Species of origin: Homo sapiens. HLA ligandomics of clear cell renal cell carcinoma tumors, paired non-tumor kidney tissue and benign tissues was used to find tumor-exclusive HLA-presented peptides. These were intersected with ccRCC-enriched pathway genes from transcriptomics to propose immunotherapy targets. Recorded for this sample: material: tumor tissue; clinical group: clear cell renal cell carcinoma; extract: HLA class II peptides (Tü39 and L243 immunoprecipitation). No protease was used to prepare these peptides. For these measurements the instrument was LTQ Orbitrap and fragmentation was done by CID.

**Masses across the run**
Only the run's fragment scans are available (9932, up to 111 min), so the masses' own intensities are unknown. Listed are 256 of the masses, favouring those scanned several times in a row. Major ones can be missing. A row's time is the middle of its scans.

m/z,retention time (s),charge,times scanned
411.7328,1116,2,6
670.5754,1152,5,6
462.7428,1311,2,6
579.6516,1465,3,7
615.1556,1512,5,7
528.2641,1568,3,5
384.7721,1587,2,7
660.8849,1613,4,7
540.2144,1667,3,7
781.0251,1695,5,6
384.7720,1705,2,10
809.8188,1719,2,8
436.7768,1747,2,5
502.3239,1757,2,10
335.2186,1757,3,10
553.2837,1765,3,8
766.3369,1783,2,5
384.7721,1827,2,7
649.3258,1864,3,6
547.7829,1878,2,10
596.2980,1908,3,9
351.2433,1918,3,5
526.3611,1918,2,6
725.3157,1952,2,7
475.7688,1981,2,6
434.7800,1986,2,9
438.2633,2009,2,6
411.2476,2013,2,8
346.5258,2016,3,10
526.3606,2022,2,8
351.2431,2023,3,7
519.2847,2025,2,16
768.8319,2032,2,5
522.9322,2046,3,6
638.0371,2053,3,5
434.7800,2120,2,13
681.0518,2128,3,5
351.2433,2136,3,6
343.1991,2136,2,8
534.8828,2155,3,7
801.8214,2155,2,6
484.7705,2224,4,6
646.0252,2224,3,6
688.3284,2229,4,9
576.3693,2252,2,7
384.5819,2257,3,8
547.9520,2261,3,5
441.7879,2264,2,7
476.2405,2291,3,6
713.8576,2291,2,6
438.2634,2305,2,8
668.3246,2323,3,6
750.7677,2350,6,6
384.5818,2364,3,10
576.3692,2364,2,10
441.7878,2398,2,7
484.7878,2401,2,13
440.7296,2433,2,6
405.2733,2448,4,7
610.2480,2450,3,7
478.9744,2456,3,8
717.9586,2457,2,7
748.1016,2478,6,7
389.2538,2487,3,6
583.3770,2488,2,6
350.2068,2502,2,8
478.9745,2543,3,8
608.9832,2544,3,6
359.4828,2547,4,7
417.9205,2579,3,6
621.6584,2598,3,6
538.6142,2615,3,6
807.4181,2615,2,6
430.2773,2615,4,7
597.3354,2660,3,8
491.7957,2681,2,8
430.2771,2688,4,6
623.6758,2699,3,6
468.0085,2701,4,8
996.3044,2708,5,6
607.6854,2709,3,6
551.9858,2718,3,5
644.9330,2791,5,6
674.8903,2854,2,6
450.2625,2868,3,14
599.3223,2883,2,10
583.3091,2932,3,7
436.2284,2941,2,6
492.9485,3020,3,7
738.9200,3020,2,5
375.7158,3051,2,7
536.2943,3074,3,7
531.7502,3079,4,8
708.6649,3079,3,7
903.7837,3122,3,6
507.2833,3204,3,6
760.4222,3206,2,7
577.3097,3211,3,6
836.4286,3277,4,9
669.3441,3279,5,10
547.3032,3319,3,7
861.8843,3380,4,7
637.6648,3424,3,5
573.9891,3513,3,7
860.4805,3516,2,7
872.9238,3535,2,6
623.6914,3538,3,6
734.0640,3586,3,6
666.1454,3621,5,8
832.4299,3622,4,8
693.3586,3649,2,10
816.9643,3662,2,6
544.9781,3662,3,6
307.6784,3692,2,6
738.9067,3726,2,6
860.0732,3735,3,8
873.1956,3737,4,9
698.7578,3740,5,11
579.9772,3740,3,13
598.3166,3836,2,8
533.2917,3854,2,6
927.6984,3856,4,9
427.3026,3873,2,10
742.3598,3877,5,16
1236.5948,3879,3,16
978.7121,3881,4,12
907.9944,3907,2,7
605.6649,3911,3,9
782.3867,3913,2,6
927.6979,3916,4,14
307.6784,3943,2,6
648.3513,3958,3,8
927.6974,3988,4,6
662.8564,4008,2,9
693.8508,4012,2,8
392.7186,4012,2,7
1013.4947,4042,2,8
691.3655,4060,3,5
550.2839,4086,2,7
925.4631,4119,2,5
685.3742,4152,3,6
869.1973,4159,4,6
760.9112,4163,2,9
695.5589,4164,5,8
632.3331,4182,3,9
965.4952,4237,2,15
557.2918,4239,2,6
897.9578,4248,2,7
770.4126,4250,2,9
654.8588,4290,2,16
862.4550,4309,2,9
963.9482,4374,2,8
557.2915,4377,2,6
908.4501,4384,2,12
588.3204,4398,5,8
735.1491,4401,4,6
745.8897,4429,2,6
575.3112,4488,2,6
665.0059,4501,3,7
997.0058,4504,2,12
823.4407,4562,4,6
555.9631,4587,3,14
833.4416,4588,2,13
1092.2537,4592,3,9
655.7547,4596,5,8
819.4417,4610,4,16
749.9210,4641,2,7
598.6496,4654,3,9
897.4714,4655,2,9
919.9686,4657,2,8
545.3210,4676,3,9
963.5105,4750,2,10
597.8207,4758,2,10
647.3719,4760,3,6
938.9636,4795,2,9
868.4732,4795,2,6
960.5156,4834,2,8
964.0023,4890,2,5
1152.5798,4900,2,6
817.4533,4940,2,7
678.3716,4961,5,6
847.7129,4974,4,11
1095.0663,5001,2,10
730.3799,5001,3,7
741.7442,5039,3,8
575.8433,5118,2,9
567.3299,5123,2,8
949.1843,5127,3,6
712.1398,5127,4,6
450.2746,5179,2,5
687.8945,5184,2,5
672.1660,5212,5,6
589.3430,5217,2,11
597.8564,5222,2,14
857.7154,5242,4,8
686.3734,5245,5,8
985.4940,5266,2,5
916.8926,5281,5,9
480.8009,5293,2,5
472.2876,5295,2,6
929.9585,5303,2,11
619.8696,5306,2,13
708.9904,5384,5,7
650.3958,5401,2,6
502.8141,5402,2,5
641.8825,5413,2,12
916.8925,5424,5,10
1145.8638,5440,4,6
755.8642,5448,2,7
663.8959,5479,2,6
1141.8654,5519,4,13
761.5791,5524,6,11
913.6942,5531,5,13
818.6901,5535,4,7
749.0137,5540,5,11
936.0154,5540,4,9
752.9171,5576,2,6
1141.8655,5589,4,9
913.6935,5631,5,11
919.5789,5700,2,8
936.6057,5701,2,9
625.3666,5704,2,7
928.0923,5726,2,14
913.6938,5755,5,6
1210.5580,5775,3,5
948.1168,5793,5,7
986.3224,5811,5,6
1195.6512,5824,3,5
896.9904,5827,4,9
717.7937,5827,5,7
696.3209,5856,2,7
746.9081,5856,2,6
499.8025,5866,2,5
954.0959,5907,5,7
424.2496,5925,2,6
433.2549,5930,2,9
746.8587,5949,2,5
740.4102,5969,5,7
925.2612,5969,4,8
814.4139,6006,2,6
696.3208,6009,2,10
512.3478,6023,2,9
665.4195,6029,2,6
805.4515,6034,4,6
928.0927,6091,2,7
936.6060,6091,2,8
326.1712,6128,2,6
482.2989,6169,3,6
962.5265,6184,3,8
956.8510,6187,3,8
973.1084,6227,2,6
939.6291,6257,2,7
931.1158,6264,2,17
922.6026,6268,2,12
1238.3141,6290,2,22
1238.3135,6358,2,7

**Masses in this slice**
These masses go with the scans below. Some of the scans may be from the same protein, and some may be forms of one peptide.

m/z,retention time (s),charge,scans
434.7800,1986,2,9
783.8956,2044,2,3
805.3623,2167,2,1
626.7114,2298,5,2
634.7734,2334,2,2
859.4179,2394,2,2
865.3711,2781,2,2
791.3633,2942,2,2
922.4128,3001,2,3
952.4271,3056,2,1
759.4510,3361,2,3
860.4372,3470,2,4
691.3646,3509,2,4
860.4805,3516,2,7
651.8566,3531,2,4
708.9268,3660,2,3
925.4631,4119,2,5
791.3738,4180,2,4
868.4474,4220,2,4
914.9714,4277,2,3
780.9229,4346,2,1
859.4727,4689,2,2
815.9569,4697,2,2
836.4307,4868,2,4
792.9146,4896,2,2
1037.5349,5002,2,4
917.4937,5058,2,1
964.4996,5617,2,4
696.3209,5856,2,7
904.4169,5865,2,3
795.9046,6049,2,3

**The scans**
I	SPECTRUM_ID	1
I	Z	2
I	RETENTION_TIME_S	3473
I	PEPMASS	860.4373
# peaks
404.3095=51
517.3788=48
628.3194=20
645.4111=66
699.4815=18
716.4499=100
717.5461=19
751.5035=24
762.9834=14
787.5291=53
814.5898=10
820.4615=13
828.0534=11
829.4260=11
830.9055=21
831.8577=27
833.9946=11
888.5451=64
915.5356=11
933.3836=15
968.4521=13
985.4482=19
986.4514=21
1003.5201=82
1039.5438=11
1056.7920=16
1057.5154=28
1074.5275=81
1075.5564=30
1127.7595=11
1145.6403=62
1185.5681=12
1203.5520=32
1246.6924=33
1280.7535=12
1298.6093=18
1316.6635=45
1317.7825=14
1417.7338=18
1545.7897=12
Candidates: {"SQSRLFEEPELTQR": "55%"}
Source protein: BTB/POZ domain-containing protein 6 (BTBD6, Q96KE9), if the peptide is right
Fragment assignments:
* 1074.53 = b9
* 1316.66 = b11
* 1203.55 = b10
* 1057.52 = b9-NH3
* 628.32 = y5-H2O
* 1298.61 = b11-H2O
* 1417.73 = b12
* 1545.79 = b13
* 1185.57 = b10-H2O

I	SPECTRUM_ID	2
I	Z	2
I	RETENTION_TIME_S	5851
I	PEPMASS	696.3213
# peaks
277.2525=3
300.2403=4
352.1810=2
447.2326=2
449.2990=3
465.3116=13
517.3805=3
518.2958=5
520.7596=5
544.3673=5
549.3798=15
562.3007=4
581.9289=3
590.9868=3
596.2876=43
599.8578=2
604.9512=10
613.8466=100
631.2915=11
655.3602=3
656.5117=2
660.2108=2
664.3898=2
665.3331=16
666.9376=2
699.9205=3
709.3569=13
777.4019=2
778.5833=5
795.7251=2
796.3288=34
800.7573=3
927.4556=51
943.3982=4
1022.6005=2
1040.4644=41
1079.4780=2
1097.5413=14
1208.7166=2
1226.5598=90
Candidates: {"FPGFFSPM[Oxidation]LGEF": "90%"}
Source protein: Fibrinogen alpha chain (FGA, P02671)
Fragment assignments:
* 1226.56 = b11
* 596.29 = b5
* 1040.46 = b9
* 796.33 = y7
* 665.33 = b6-H2O
* 1097.54 = b10
* 943.40 = y8
* 1079.48 = b10-H2O
* 447.23 = y4-H2O

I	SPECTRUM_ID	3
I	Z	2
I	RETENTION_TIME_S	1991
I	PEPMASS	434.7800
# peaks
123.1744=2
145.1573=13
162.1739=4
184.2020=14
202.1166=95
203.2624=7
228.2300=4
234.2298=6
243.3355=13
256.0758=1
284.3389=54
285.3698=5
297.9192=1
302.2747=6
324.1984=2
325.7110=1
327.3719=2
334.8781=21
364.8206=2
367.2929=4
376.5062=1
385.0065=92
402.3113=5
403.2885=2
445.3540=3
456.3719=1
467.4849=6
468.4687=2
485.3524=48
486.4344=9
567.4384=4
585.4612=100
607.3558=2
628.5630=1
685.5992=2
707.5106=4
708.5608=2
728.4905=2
Candidates: no peptide assigned

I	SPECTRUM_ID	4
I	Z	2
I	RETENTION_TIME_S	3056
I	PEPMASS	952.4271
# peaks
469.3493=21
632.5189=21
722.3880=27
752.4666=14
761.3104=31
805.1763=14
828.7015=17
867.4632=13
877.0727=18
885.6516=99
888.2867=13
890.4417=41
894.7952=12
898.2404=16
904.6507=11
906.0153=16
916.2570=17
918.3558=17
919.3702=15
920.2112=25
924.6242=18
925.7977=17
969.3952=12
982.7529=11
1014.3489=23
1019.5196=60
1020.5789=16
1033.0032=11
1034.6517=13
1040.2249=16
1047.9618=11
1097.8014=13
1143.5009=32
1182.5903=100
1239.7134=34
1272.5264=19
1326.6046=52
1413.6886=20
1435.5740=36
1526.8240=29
Candidates: {"IKQVYEEEYGSSLEDD": "90%"}
Source protein: Annexin A5 (ANXA5, P08758)
Fragment assignments:
* 1182.59 = b9
* 1019.52 = b8
* 1326.60 = b11
* 890.44 = b7
* 1435.57 = y12
* 1526.82 = b13
* 1413.69 = b12
* 1272.53 = y11

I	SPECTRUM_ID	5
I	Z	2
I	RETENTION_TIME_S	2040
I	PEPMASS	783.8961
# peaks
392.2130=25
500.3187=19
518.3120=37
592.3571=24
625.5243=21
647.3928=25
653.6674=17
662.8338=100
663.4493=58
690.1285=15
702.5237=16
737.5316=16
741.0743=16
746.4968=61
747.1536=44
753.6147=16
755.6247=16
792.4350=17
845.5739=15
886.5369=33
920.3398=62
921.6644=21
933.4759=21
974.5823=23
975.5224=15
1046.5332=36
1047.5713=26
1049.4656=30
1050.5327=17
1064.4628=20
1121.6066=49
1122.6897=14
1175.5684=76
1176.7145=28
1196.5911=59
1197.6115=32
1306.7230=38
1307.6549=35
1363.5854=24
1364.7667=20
Candidates: {"IEKFEKEAAEMGKG": "90%"}
Source protein: Elongation factor 1-alpha 1 (EEF1A1, P68104) (or a close relative)
Fragment assignments:
* 662.83 = y12(2+)
* 1175.57 = b10
* 1196.59 = y11
* 518.31 = b4
* 1046.53 = b9
* 1307.65 = y12-NH3
* 1197.61 = y11+i
* 1049.47 = y10
* 975.52 = b8

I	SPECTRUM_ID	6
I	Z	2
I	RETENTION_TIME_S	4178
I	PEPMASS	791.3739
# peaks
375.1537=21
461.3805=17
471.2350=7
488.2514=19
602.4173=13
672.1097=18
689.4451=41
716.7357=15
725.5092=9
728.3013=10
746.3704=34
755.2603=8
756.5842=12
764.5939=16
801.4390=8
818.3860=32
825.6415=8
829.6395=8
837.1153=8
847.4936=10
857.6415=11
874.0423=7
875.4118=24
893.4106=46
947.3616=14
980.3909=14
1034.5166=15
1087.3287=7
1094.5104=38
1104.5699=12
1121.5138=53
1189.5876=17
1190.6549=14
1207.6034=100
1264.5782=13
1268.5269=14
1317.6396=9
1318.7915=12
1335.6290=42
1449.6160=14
Candidates: {"LSLFSSEESNLGANN": "99%"}
Source protein: Vitronectin (VTN, P04004)
Fragment assignments:
* 1207.60 = b11
* 1121.51 = y11
* 893.41 = b8
* 1335.63 = b13
* 1094.51 = b10
* 746.37 = b7-H2O
* 818.39 = y8
* 875.41 = b8-H2O
* 375.15 = y4
* 488.25 = y5
* 1189.59 = b11-H2O
* 1268.53 = y12
* 1264.58 = b12
* 1317.64 = b13-H2O
* 471.24 = y5-NH3

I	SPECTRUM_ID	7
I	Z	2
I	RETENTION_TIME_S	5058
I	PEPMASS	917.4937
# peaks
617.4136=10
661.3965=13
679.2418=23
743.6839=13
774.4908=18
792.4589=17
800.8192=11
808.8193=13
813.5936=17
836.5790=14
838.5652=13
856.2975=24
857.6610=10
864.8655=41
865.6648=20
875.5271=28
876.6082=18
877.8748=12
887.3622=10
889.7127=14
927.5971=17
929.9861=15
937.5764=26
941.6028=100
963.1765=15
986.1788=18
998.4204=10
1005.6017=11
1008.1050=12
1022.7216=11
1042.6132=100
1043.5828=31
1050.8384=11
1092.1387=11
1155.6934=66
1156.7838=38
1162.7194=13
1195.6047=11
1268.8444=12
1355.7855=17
Candidates: {"SPMYSIITPNILRLES": "60%"}
Source protein: Complement C3 (C3, P01024), if the peptide is right
Fragment assignments:
* 1042.61 = y9
* 1155.69 = y10
* 1355.79 = y12

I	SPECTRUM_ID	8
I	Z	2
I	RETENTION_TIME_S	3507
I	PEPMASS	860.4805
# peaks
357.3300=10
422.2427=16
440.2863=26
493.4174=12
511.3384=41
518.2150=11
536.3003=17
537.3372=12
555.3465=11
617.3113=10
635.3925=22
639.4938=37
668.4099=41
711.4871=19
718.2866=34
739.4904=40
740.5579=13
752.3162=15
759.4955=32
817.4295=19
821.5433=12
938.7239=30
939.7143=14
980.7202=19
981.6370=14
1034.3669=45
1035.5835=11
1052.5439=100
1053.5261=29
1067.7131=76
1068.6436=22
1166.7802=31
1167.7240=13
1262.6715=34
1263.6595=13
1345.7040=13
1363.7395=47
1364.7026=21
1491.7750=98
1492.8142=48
Candidates: {"SDTSYVSLKAPLTKPL": "90%"}
Source protein: C-reactive protein (CRP, P02741)
Fragment assignments:
* 1052.54 = b10
* 1491.78 = b14
* 1067.71 = y10
* 1363.74 = b13
* 739.49 = y7
* 1262.67 = b12
* 759.50 = y14(2+)
* 1166.78 = y11
* 440.29 = y4-H2O
* 1263.66 = b12+i
* 1345.70 = b13-H2O

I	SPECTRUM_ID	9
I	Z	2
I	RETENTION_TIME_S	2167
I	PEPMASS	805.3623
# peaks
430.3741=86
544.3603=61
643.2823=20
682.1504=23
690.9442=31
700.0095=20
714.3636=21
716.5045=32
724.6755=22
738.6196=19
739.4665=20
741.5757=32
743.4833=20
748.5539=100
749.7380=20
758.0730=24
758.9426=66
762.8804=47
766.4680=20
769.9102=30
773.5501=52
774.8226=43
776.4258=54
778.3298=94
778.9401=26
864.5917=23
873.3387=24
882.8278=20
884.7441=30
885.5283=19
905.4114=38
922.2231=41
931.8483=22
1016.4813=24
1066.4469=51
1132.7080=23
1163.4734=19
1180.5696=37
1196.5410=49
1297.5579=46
Candidates: {"NPTTYQM[Oxidation]DVNPEGK": "90%"}
Source protein: Epidermal growth factor receptor (EGFR, P00533)
Fragment assignments:
* 1066.45 = b9
* 1196.54 = y10
* 1297.56 = y11
* 905.41 = y8
* 1163.47 = b10-NH3

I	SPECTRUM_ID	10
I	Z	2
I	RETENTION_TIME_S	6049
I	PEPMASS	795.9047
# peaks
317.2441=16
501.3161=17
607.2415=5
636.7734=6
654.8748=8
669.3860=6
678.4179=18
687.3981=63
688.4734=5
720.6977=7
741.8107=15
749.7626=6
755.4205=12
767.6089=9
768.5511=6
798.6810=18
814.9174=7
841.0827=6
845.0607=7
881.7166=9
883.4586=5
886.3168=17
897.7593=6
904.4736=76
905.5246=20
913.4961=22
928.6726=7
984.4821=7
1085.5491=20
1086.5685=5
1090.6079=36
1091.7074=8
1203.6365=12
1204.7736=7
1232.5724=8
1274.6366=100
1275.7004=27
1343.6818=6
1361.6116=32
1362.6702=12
Candidates: {"SGDVFTALIGEIASPN": "90%"}
Source protein: Complement C1s subcomponent (C1S, P09871)
Fragment assignments:
* 1274.64 = b13
* 904.47 = b9
* 913.50 = y9
* 1085.55 = y11
* 1203.64 = b12
* 1343.68 = b14-H2O
* 1086.57 = y11+i

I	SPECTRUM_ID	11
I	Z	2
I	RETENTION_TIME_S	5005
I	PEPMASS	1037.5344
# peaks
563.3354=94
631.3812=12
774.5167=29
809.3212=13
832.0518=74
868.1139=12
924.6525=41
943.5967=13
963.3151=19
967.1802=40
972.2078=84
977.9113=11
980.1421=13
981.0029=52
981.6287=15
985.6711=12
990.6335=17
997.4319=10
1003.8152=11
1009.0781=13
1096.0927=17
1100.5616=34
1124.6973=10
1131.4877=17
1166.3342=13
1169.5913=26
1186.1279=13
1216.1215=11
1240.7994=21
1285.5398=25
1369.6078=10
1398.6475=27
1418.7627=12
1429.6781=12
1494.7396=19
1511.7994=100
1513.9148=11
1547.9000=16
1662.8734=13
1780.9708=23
Candidates: {"LPEVDRQMGSDGILRLSTS": "50%"}
Source protein: Putative Polycomb group protein ASXL3 (ASXL3, Q9C0F0), if the peptide is right
Fragment assignments:
* 1511.80 = b14
* 563.34 = y5
* 981.00 = y18(2+)
* 1398.65 = b13
* 1285.54 = b12
* 1780.97 = b16
* 1494.74 = b14-NH3

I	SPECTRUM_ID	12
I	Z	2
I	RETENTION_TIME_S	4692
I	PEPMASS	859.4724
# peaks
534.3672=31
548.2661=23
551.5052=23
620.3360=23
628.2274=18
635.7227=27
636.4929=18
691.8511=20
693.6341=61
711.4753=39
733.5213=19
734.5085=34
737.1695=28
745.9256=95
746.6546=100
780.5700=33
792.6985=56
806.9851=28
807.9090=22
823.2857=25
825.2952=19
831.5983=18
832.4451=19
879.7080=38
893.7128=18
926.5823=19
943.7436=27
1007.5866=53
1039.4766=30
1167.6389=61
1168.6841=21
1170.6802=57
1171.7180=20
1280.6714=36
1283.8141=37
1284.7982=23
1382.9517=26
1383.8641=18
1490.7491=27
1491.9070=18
Candidates: {"LNPLIKLSGAYLVDDS": "90%"}
Source protein: Cation-independent mannose-6-phosphate receptor (IGF2R, P11717)
Fragment assignments:
* 745.93 = y14(2+)
* 1170.68 = b11
* 1007.59 = b10
* 1283.81 = b12
* 1280.67 = y12
* 1039.48 = y10
* 548.27 = y5
* 1284.80 = b12+i

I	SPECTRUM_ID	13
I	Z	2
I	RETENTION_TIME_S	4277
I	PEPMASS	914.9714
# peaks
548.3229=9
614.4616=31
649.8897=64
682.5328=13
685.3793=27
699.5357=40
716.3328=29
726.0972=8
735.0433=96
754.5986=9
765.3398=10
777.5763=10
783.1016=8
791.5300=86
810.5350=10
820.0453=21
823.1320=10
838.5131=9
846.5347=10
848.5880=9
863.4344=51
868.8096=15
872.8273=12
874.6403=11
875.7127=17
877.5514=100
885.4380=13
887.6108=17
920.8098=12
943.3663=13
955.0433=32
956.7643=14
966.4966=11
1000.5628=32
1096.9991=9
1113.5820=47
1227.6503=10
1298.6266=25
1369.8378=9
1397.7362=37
Candidates: {"SPDRIFFHLNAVALGDG": "55%"}
Source protein: Alpha-1B-glycoprotein (A1BG, P04217), if the peptide is right
Fragment assignments:
* 863.43 = b7
* 1113.58 = b9
* 1397.74 = b12
* 716.33 = y8
* 1298.63 = b11
* 966.50 = y10
* 1227.65 = b10

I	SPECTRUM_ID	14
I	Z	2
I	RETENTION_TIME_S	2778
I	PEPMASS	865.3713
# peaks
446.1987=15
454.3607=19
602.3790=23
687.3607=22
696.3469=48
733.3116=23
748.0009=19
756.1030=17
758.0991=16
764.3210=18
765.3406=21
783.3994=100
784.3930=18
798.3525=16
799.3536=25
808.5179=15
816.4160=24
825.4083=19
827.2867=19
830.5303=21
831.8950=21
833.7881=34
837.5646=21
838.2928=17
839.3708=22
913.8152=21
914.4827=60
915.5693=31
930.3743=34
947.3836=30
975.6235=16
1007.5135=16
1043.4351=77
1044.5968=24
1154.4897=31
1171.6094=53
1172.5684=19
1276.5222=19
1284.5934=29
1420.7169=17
Candidates: {"SDNELQEMSNQGSKY": "90%"}
Source protein: Clusterin (CLU, P10909)
Fragment assignments:
* 1043.44 = y9
* 696.35 = y6
* 930.37 = b8-NH3
* 1154.49 = y10-NH3
* 947.38 = b8
* 1284.59 = y11
* 765.34 = y7-H2O
* 1276.52 = b11
* 764.32 = y13(2+)
* 798.35 = b7-H2O

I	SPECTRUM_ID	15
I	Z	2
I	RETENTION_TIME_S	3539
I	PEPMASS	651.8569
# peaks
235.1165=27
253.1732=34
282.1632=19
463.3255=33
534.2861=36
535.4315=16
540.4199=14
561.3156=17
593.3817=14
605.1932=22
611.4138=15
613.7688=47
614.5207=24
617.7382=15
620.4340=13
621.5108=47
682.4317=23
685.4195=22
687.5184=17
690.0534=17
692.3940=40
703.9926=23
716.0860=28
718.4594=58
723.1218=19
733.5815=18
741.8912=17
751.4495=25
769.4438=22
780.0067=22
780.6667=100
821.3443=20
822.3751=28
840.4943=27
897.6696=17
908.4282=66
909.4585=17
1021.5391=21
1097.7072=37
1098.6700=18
Candidates: {"PAILSEASAPIPH": "90%"}
Source protein: Syntenin-1 (SDCBP, O00560)
Fragment assignments:
* 908.43 = y9
* 692.39 = y7
* 534.29 = y5
* 235.12 = y2-H2O
* 1021.54 = y10

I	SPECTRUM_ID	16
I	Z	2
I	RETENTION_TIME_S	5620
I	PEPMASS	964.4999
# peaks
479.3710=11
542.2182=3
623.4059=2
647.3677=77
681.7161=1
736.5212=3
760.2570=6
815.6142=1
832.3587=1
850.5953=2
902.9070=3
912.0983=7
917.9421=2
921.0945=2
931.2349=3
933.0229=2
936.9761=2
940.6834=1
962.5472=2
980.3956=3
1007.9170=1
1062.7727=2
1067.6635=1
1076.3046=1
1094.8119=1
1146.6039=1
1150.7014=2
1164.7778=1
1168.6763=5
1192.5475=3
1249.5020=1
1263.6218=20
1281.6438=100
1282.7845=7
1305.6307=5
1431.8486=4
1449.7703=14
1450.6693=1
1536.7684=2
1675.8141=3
Candidates: {"APVELILSDETLPAPEFS": "55%"}
Source protein: Alpha-1B-glycoprotein (A1BG, P04217), if the peptide is right
Fragment assignments:
* 1281.64 = b12
* 1263.62 = b12-H2O
* 1449.77 = b14
* 1305.63 = y12
* 1192.55 = y11
* 1675.81 = b16

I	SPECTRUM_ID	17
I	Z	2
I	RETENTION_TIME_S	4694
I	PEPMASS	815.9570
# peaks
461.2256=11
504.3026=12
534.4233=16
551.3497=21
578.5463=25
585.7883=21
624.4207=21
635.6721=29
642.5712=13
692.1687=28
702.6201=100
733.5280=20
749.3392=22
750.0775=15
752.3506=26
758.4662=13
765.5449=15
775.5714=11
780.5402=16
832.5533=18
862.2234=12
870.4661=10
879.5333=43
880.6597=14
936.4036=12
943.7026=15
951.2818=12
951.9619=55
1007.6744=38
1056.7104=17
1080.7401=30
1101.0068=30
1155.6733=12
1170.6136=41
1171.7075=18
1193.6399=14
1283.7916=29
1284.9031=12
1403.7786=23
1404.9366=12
Compared with scan 12, the neutral mass is about 87.03 Da lighter. Recurring here: that scan's b12. Shifted by that mass: scan 12's y5 to 461.23 (y4 here), y12 to 1193.64 (y11 here).
Candidates: {"LNPLIKLSGAYLVDD": "99%"}
Source protein: Cation-independent mannose-6-phosphate receptor (IGF2R, P11717)
Fragment assignments:
* 879.53 = b8
* 1283.79 = b12
* 752.35 = y7
* 1403.78 = y13
* 551.35 = b5
* 1193.64 = y11
* 504.30 = b10(2+)
* 461.23 = y4

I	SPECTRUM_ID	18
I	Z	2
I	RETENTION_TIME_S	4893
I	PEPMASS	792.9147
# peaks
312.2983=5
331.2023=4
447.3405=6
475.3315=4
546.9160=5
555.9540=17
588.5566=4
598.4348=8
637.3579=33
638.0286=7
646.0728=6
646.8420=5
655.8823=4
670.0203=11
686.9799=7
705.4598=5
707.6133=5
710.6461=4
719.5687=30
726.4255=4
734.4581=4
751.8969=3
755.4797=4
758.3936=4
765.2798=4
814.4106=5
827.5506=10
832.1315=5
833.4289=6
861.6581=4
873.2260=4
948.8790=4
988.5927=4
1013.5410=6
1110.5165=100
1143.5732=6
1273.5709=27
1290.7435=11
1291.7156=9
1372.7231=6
Candidates: {"LVVYPWTQRFFE": "90%"}
Source protein: Hemoglobin subunit beta (HBB, P68871) (or a close relative)
Fragment assignments:
* 1110.52 = y8
* 637.36 = b10-NH3(2+)
* 1273.57 = y9
* 1290.74 = b10
* 1143.57 = b9
* 1372.72 = y10
* 758.39 = b6

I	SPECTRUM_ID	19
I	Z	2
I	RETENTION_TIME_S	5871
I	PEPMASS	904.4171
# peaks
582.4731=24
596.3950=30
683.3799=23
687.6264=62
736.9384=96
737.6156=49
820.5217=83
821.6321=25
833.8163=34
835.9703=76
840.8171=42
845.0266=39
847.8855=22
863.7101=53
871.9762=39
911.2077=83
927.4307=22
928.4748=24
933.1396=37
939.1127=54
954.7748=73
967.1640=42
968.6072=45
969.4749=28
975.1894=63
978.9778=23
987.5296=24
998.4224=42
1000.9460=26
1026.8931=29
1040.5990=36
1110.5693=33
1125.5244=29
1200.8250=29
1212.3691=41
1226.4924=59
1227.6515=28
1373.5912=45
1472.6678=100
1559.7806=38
Candidates: {"FPGFFSPM[Oxidation]LGEFVSET": "90%"}
Source protein: Fibrinogen alpha chain (FGA, P02671)
Fragment assignments:
* 1472.67 = b13
* 1373.59 = b12
* 1559.78 = b14
* 1125.52 = y10
* 927.43 = b8

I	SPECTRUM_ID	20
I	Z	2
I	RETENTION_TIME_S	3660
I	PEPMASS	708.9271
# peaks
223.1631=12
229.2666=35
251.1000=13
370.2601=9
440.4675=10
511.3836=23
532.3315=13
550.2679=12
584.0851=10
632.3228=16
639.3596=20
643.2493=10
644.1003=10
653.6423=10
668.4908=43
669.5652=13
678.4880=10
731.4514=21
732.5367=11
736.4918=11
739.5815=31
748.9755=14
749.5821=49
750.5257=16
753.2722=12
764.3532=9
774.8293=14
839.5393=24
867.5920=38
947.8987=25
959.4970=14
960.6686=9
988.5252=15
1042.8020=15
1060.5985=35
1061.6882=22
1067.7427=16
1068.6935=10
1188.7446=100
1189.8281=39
Candidates: no peptide assigned

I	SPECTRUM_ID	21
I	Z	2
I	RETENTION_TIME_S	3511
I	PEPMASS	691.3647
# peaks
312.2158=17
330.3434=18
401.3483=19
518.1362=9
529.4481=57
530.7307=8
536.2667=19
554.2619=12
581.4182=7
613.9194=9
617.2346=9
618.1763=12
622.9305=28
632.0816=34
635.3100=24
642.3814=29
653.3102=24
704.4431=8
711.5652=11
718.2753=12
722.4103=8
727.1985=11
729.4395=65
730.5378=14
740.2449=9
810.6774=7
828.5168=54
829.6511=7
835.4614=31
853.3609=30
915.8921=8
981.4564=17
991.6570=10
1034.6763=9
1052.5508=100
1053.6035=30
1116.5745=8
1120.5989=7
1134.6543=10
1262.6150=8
Candidates: {"SDTSYVSLKAPLT": "99%"}
Source protein: C-reactive protein (CRP, P02741)
Fragment assignments:
* 1052.55 = b10
* 729.44 = y7
* 828.52 = y8
* 853.36 = b8
* 642.38 = y6
* 981.46 = b9
* 1262.62 = b12

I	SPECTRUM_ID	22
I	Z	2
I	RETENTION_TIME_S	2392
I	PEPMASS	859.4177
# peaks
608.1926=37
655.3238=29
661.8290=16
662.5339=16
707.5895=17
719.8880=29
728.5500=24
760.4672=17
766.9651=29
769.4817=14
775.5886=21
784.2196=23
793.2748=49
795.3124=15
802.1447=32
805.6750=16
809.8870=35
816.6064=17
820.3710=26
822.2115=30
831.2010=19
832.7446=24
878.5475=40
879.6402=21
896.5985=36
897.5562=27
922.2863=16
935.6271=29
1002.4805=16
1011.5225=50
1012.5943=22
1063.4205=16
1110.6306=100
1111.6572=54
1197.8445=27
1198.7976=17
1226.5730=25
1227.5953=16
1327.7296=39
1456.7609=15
Candidates: {"YVKTYKIDVSSNGED": "90%"}
Source protein: Neuropilin-1 (NRP1, O14786)
Fragment assignments:
* 1110.63 = b9
* 1011.52 = b8
* 608.19 = y6
* 655.32 = b5
* 719.89 = b13-NH3(2+)
* 1226.57 = y11
* 1227.60 = y11+i
* 1063.42 = y10

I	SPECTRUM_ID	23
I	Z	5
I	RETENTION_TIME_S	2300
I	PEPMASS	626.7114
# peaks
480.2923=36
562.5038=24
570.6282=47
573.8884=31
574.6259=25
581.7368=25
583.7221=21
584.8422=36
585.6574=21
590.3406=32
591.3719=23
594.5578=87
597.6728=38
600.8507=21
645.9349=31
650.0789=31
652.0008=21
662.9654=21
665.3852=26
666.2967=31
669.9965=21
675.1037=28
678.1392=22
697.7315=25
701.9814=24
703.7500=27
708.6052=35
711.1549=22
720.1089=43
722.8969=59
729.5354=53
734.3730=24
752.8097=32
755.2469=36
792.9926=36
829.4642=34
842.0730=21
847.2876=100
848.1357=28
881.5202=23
Candidates: unassigned

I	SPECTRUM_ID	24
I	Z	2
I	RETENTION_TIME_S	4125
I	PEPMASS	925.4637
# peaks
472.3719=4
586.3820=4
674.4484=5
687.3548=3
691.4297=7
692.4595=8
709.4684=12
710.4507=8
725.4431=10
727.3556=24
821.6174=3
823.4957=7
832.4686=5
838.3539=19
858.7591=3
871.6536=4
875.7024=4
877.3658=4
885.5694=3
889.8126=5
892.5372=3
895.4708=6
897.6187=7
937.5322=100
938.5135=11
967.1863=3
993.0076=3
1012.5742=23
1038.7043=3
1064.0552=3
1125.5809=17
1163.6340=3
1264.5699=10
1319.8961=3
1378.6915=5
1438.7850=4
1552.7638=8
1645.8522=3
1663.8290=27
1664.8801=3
Candidates: {"SPINPSEIVPETNPTSPA": "90%"}
Source protein: Low-density lipoprotein receptor-related protein 2 (LRP2, P98164)
Fragment assignments:
* 937.53 = b9
* 1663.83 = b16
* 1125.58 = y11
* 1552.76 = y15
* 1378.69 = b13
* 1645.85 = b16-H2O
* 687.35 = y7
* 1163.63 = b11

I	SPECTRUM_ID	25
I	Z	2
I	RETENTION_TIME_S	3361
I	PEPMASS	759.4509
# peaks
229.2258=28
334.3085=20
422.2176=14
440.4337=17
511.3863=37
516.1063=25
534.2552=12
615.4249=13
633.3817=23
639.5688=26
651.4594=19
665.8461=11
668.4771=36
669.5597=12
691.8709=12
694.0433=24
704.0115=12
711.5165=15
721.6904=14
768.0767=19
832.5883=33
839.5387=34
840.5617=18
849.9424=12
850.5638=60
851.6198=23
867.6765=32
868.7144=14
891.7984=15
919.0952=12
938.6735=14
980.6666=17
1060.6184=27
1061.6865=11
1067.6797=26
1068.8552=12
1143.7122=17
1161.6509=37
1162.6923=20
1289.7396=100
Candidates: {"TSYVSLKAPLTKPL": "90%"}
Source protein: C-reactive protein (CRP, P02741)
Fragment assignments:
* 1289.74 = b12
* 850.56 = y8-NH3
* 1161.65 = b11
* 1060.62 = b10
* 1067.68 = y10
* 980.67 = y9

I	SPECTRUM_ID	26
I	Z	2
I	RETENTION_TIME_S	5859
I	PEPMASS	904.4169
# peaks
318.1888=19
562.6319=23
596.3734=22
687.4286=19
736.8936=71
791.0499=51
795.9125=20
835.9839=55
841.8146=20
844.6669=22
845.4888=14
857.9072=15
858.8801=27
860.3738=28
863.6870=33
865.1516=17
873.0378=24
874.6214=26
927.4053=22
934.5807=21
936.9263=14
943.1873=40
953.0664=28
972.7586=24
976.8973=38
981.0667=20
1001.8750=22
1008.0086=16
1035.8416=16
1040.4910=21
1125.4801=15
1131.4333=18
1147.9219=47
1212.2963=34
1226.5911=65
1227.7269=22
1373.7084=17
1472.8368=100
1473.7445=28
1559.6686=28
Candidates: {"FPGFFSPM[Oxidation]LGEFVSET": "90%"}
Source protein: Fibrinogen alpha chain (FGA, P02671)
Fragment assignments:
* 1226.59 = b11
* 1559.67 = b14
* 927.41 = b8
* 1040.49 = b9
* 1125.48 = y10

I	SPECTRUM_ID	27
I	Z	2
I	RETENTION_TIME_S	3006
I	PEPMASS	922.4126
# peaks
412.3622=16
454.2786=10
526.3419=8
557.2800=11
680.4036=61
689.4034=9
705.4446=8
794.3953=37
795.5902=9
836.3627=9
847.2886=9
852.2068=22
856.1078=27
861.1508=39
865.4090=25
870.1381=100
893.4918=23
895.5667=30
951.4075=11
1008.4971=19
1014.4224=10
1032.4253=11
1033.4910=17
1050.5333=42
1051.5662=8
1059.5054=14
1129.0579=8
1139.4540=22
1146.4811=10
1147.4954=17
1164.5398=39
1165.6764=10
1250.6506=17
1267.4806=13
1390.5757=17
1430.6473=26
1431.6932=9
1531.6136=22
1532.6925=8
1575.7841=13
Candidates: {"NPTTYQMDVNPEGKYS": "99%"}
Source protein: Epidermal growth factor receptor (EGFR, P00533)
Fragment assignments:
* 1164.54 = b10
* 794.40 = y7
* 1430.65 = y12
* 865.41 = y15(2+)
* 1531.61 = y13
* 1008.50 = y9
* 1390.58 = b12
* 1033.49 = b9-NH3
* 1147.50 = b10-NH3
* 1575.78 = b14
* 951.41 = b8
* 1032.43 = b9-H2O
* 1146.48 = b10-H2O
* 836.36 = b7

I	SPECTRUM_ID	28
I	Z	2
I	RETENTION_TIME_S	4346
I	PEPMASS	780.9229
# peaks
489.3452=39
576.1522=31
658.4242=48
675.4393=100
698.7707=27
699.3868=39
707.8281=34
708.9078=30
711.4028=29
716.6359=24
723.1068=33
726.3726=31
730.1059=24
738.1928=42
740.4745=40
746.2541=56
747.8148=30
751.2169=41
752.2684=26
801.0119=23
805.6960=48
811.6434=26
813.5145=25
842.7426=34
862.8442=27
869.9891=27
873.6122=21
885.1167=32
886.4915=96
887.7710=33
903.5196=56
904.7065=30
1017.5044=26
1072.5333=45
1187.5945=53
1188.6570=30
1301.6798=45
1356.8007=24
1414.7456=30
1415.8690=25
Candidates: {"NKVFSVDINGLNIQ": "80%"}
Source protein: Low-density lipoprotein receptor-related protein 2 (LRP2, P98164), if the peptide is right
Fragment assignments:
* 886.49 = y8
* 903.52 = b8
* 1187.59 = b11
* 1072.53 = y10
* 1301.68 = b12
* 699.39 = b13-NH3(2+)
* 1414.75 = b13
* 1017.50 = b9

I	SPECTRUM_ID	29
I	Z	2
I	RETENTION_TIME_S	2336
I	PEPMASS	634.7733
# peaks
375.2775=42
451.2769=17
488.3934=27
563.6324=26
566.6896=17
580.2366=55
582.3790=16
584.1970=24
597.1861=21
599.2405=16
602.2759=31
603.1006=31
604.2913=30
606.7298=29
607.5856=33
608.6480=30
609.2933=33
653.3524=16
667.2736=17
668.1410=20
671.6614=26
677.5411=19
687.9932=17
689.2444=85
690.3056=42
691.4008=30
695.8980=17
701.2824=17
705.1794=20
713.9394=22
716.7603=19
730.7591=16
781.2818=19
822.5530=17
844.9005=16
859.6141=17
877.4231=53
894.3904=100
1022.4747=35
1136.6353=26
Candidates: {"FSSEESNLGANN": "80%"}
Source protein: Vitronectin (VTN, P04004), if the peptide is right
Fragment assignments:
* 894.39 = b8
* 580.24 = b5
* 1022.47 = b10
* 602.28 = y6
* 781.28 = b7
* 667.27 = b6

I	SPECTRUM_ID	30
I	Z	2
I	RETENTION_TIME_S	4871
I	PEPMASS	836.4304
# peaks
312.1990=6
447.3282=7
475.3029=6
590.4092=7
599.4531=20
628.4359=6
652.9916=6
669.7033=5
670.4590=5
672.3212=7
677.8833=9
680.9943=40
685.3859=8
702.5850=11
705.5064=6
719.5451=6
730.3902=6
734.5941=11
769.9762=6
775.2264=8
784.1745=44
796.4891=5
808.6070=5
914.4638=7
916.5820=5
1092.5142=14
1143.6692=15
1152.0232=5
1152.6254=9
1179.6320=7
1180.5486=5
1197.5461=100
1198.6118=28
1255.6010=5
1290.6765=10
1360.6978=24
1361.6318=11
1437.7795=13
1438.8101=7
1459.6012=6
Candidates: {"LVVYPWTQRFFES": "90%"}
Source protein: Hemoglobin subunit beta (HBB, P68871) (or a close relative)
Fragment assignments:
* 1197.55 = y9
* 1360.70 = y10
* 1143.67 = b9
* 1437.78 = b11
* 1290.68 = b10
* 914.46 = y7
* 672.32 = y10-NH3(2+)
* 730.39 = y11(2+)
* 475.30 = b4
* 1180.55 = y9-NH3

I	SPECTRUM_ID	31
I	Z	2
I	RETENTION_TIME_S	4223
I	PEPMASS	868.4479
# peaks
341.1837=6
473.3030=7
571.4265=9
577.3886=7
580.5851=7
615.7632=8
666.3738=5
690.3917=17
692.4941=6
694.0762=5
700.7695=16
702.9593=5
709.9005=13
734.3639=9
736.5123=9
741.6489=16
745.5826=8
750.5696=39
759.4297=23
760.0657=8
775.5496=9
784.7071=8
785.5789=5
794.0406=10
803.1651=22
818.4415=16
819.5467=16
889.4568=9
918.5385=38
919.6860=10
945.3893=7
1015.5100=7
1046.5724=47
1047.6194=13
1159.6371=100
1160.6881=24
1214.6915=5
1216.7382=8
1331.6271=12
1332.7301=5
Candidates: {"TPESRYLAQIGDSVSL": "90%"}
Source protein: Vascular cell adhesion protein 1 (VCAM1, P19320)
Fragment assignments:
* 1159.64 = b10
* 1046.57 = b9
* 759.43 = b14(2+)
* 690.39 = y7
* 818.44 = y8
* 1331.63 = b12
* 734.36 = b6
* 889.46 = y9
* 666.37 = b12(2+)

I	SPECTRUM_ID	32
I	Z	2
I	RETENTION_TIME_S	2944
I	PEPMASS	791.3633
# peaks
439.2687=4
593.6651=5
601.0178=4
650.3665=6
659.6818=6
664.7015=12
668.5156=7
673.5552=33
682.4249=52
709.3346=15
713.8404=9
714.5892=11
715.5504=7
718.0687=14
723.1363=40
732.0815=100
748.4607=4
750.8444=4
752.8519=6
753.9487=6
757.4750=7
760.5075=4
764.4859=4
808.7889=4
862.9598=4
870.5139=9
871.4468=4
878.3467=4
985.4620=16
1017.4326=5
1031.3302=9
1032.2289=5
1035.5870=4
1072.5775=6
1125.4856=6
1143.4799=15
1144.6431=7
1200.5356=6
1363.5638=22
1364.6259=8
Candidates: {"GNVYIHDADSAGYVT": "80%"}
Source protein: Cubilin (CUBN, O60494), if the peptide is right
Fragment assignments:
* 1363.56 = b13
* 985.46 = b9
* 1143.48 = b11
* 1200.54 = b12
* 1125.49 = b11-H2O
* 1017.43 = y10-H2O

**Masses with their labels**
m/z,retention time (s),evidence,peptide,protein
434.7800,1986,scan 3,unknown,-
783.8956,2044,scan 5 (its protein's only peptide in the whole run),IEKFEKEAAEMGKG,EEF1A1 (or a close relative) (rests on one peptide)
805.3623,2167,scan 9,NPTTYQM[Oxidation]DVNPEGK,EGFR
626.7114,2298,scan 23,unknown,-
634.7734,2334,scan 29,FSSEESNLGANN (uncertain),"VTN, if the peptide is right"
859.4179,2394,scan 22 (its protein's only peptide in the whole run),YVKTYKIDVSSNGED,NRP1 (rests on one peptide)
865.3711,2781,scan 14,SDNELQEMSNQGSKY,CLU
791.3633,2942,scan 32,GNVYIHDADSAGYVT (uncertain),"CUBN, if the peptide is right"
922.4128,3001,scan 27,NPTTYQMDVNPEGKYS,EGFR
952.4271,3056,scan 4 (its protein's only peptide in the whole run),IKQVYEEEYGSSLEDD,ANXA5 (rests on one peptide)
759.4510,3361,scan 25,TSYVSLKAPLTKPL,CRP
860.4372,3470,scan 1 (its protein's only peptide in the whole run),SQSRLFEEPELTQR (uncertain),"BTBD6, if the peptide is right (rests on one peptide)"
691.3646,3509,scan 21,SDTSYVSLKAPLT,CRP
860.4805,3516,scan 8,SDTSYVSLKAPLTKPL,CRP
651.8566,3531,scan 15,PAILSEASAPIPH,SDCBP
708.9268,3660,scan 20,unknown,-
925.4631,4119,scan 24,SPINPSEIVPETNPTSPA,LRP2
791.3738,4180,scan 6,LSLFSSEESNLGANN,VTN
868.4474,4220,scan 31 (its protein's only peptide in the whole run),TPESRYLAQIGDSVSL,VCAM1 (rests on one peptide)
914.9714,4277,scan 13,SPDRIFFHLNAVALGDG (uncertain),"A1BG, if the peptide is right"
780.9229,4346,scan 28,NKVFSVDINGLNIQ (uncertain),"LRP2, if the peptide is right"
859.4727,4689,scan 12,LNPLIKLSGAYLVDDS,IGF2R
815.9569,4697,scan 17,LNPLIKLSGAYLVDD,IGF2R
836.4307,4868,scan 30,LVVYPWTQRFFES,HBB (or a close relative)
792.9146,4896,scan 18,LVVYPWTQRFFE,HBB (or a close relative)
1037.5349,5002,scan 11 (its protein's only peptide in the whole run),LPEVDRQMGSDGILRLSTS (uncertain),"ASXL3, if the peptide is right (rests on one peptide)"
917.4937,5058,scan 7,SPMYSIITPNILRLES (uncertain),"C3, if the peptide is right"
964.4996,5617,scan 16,APVELILSDETLPAPEFS (uncertain),"A1BG, if the peptide is right"
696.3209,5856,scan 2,FPGFFSPM[Oxidation]LGEF,FGA
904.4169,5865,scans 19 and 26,FPGFFSPM[Oxidation]LGEFVSET,FGA
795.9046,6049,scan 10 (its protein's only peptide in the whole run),SGDVFTALIGEIASPN,C1S (rests on one peptide)

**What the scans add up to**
- Scans 2, 19 and 26: 2 peptides of Fibrinogen alpha chain (FGA, P02671). These scans cover residues 529-544 of its 866 residues.
- Scans 8, 21 and 25: 3 peptides of C-reactive protein (CRP, P02741). These scans cover residues 33-48 of its 224 residues.
- Scans 9 and 27: 2 peptides of Epidermal growth factor receptor (EGFR, P00533). These scans cover residues 271-286 of its 1210 residues.
- Scans 12 and 17: 2 peptides of Cation-independent mannose-6-phosphate receptor (IGF2R, P11717). These scans cover residues 186-201 of its 2491 residues.
- Scans 18 and 30: 2 peptides of Hemoglobin subunit beta (HBB, P68871). These scans cover residues 33-45 of its 147 residues. Each could also come from a close relative.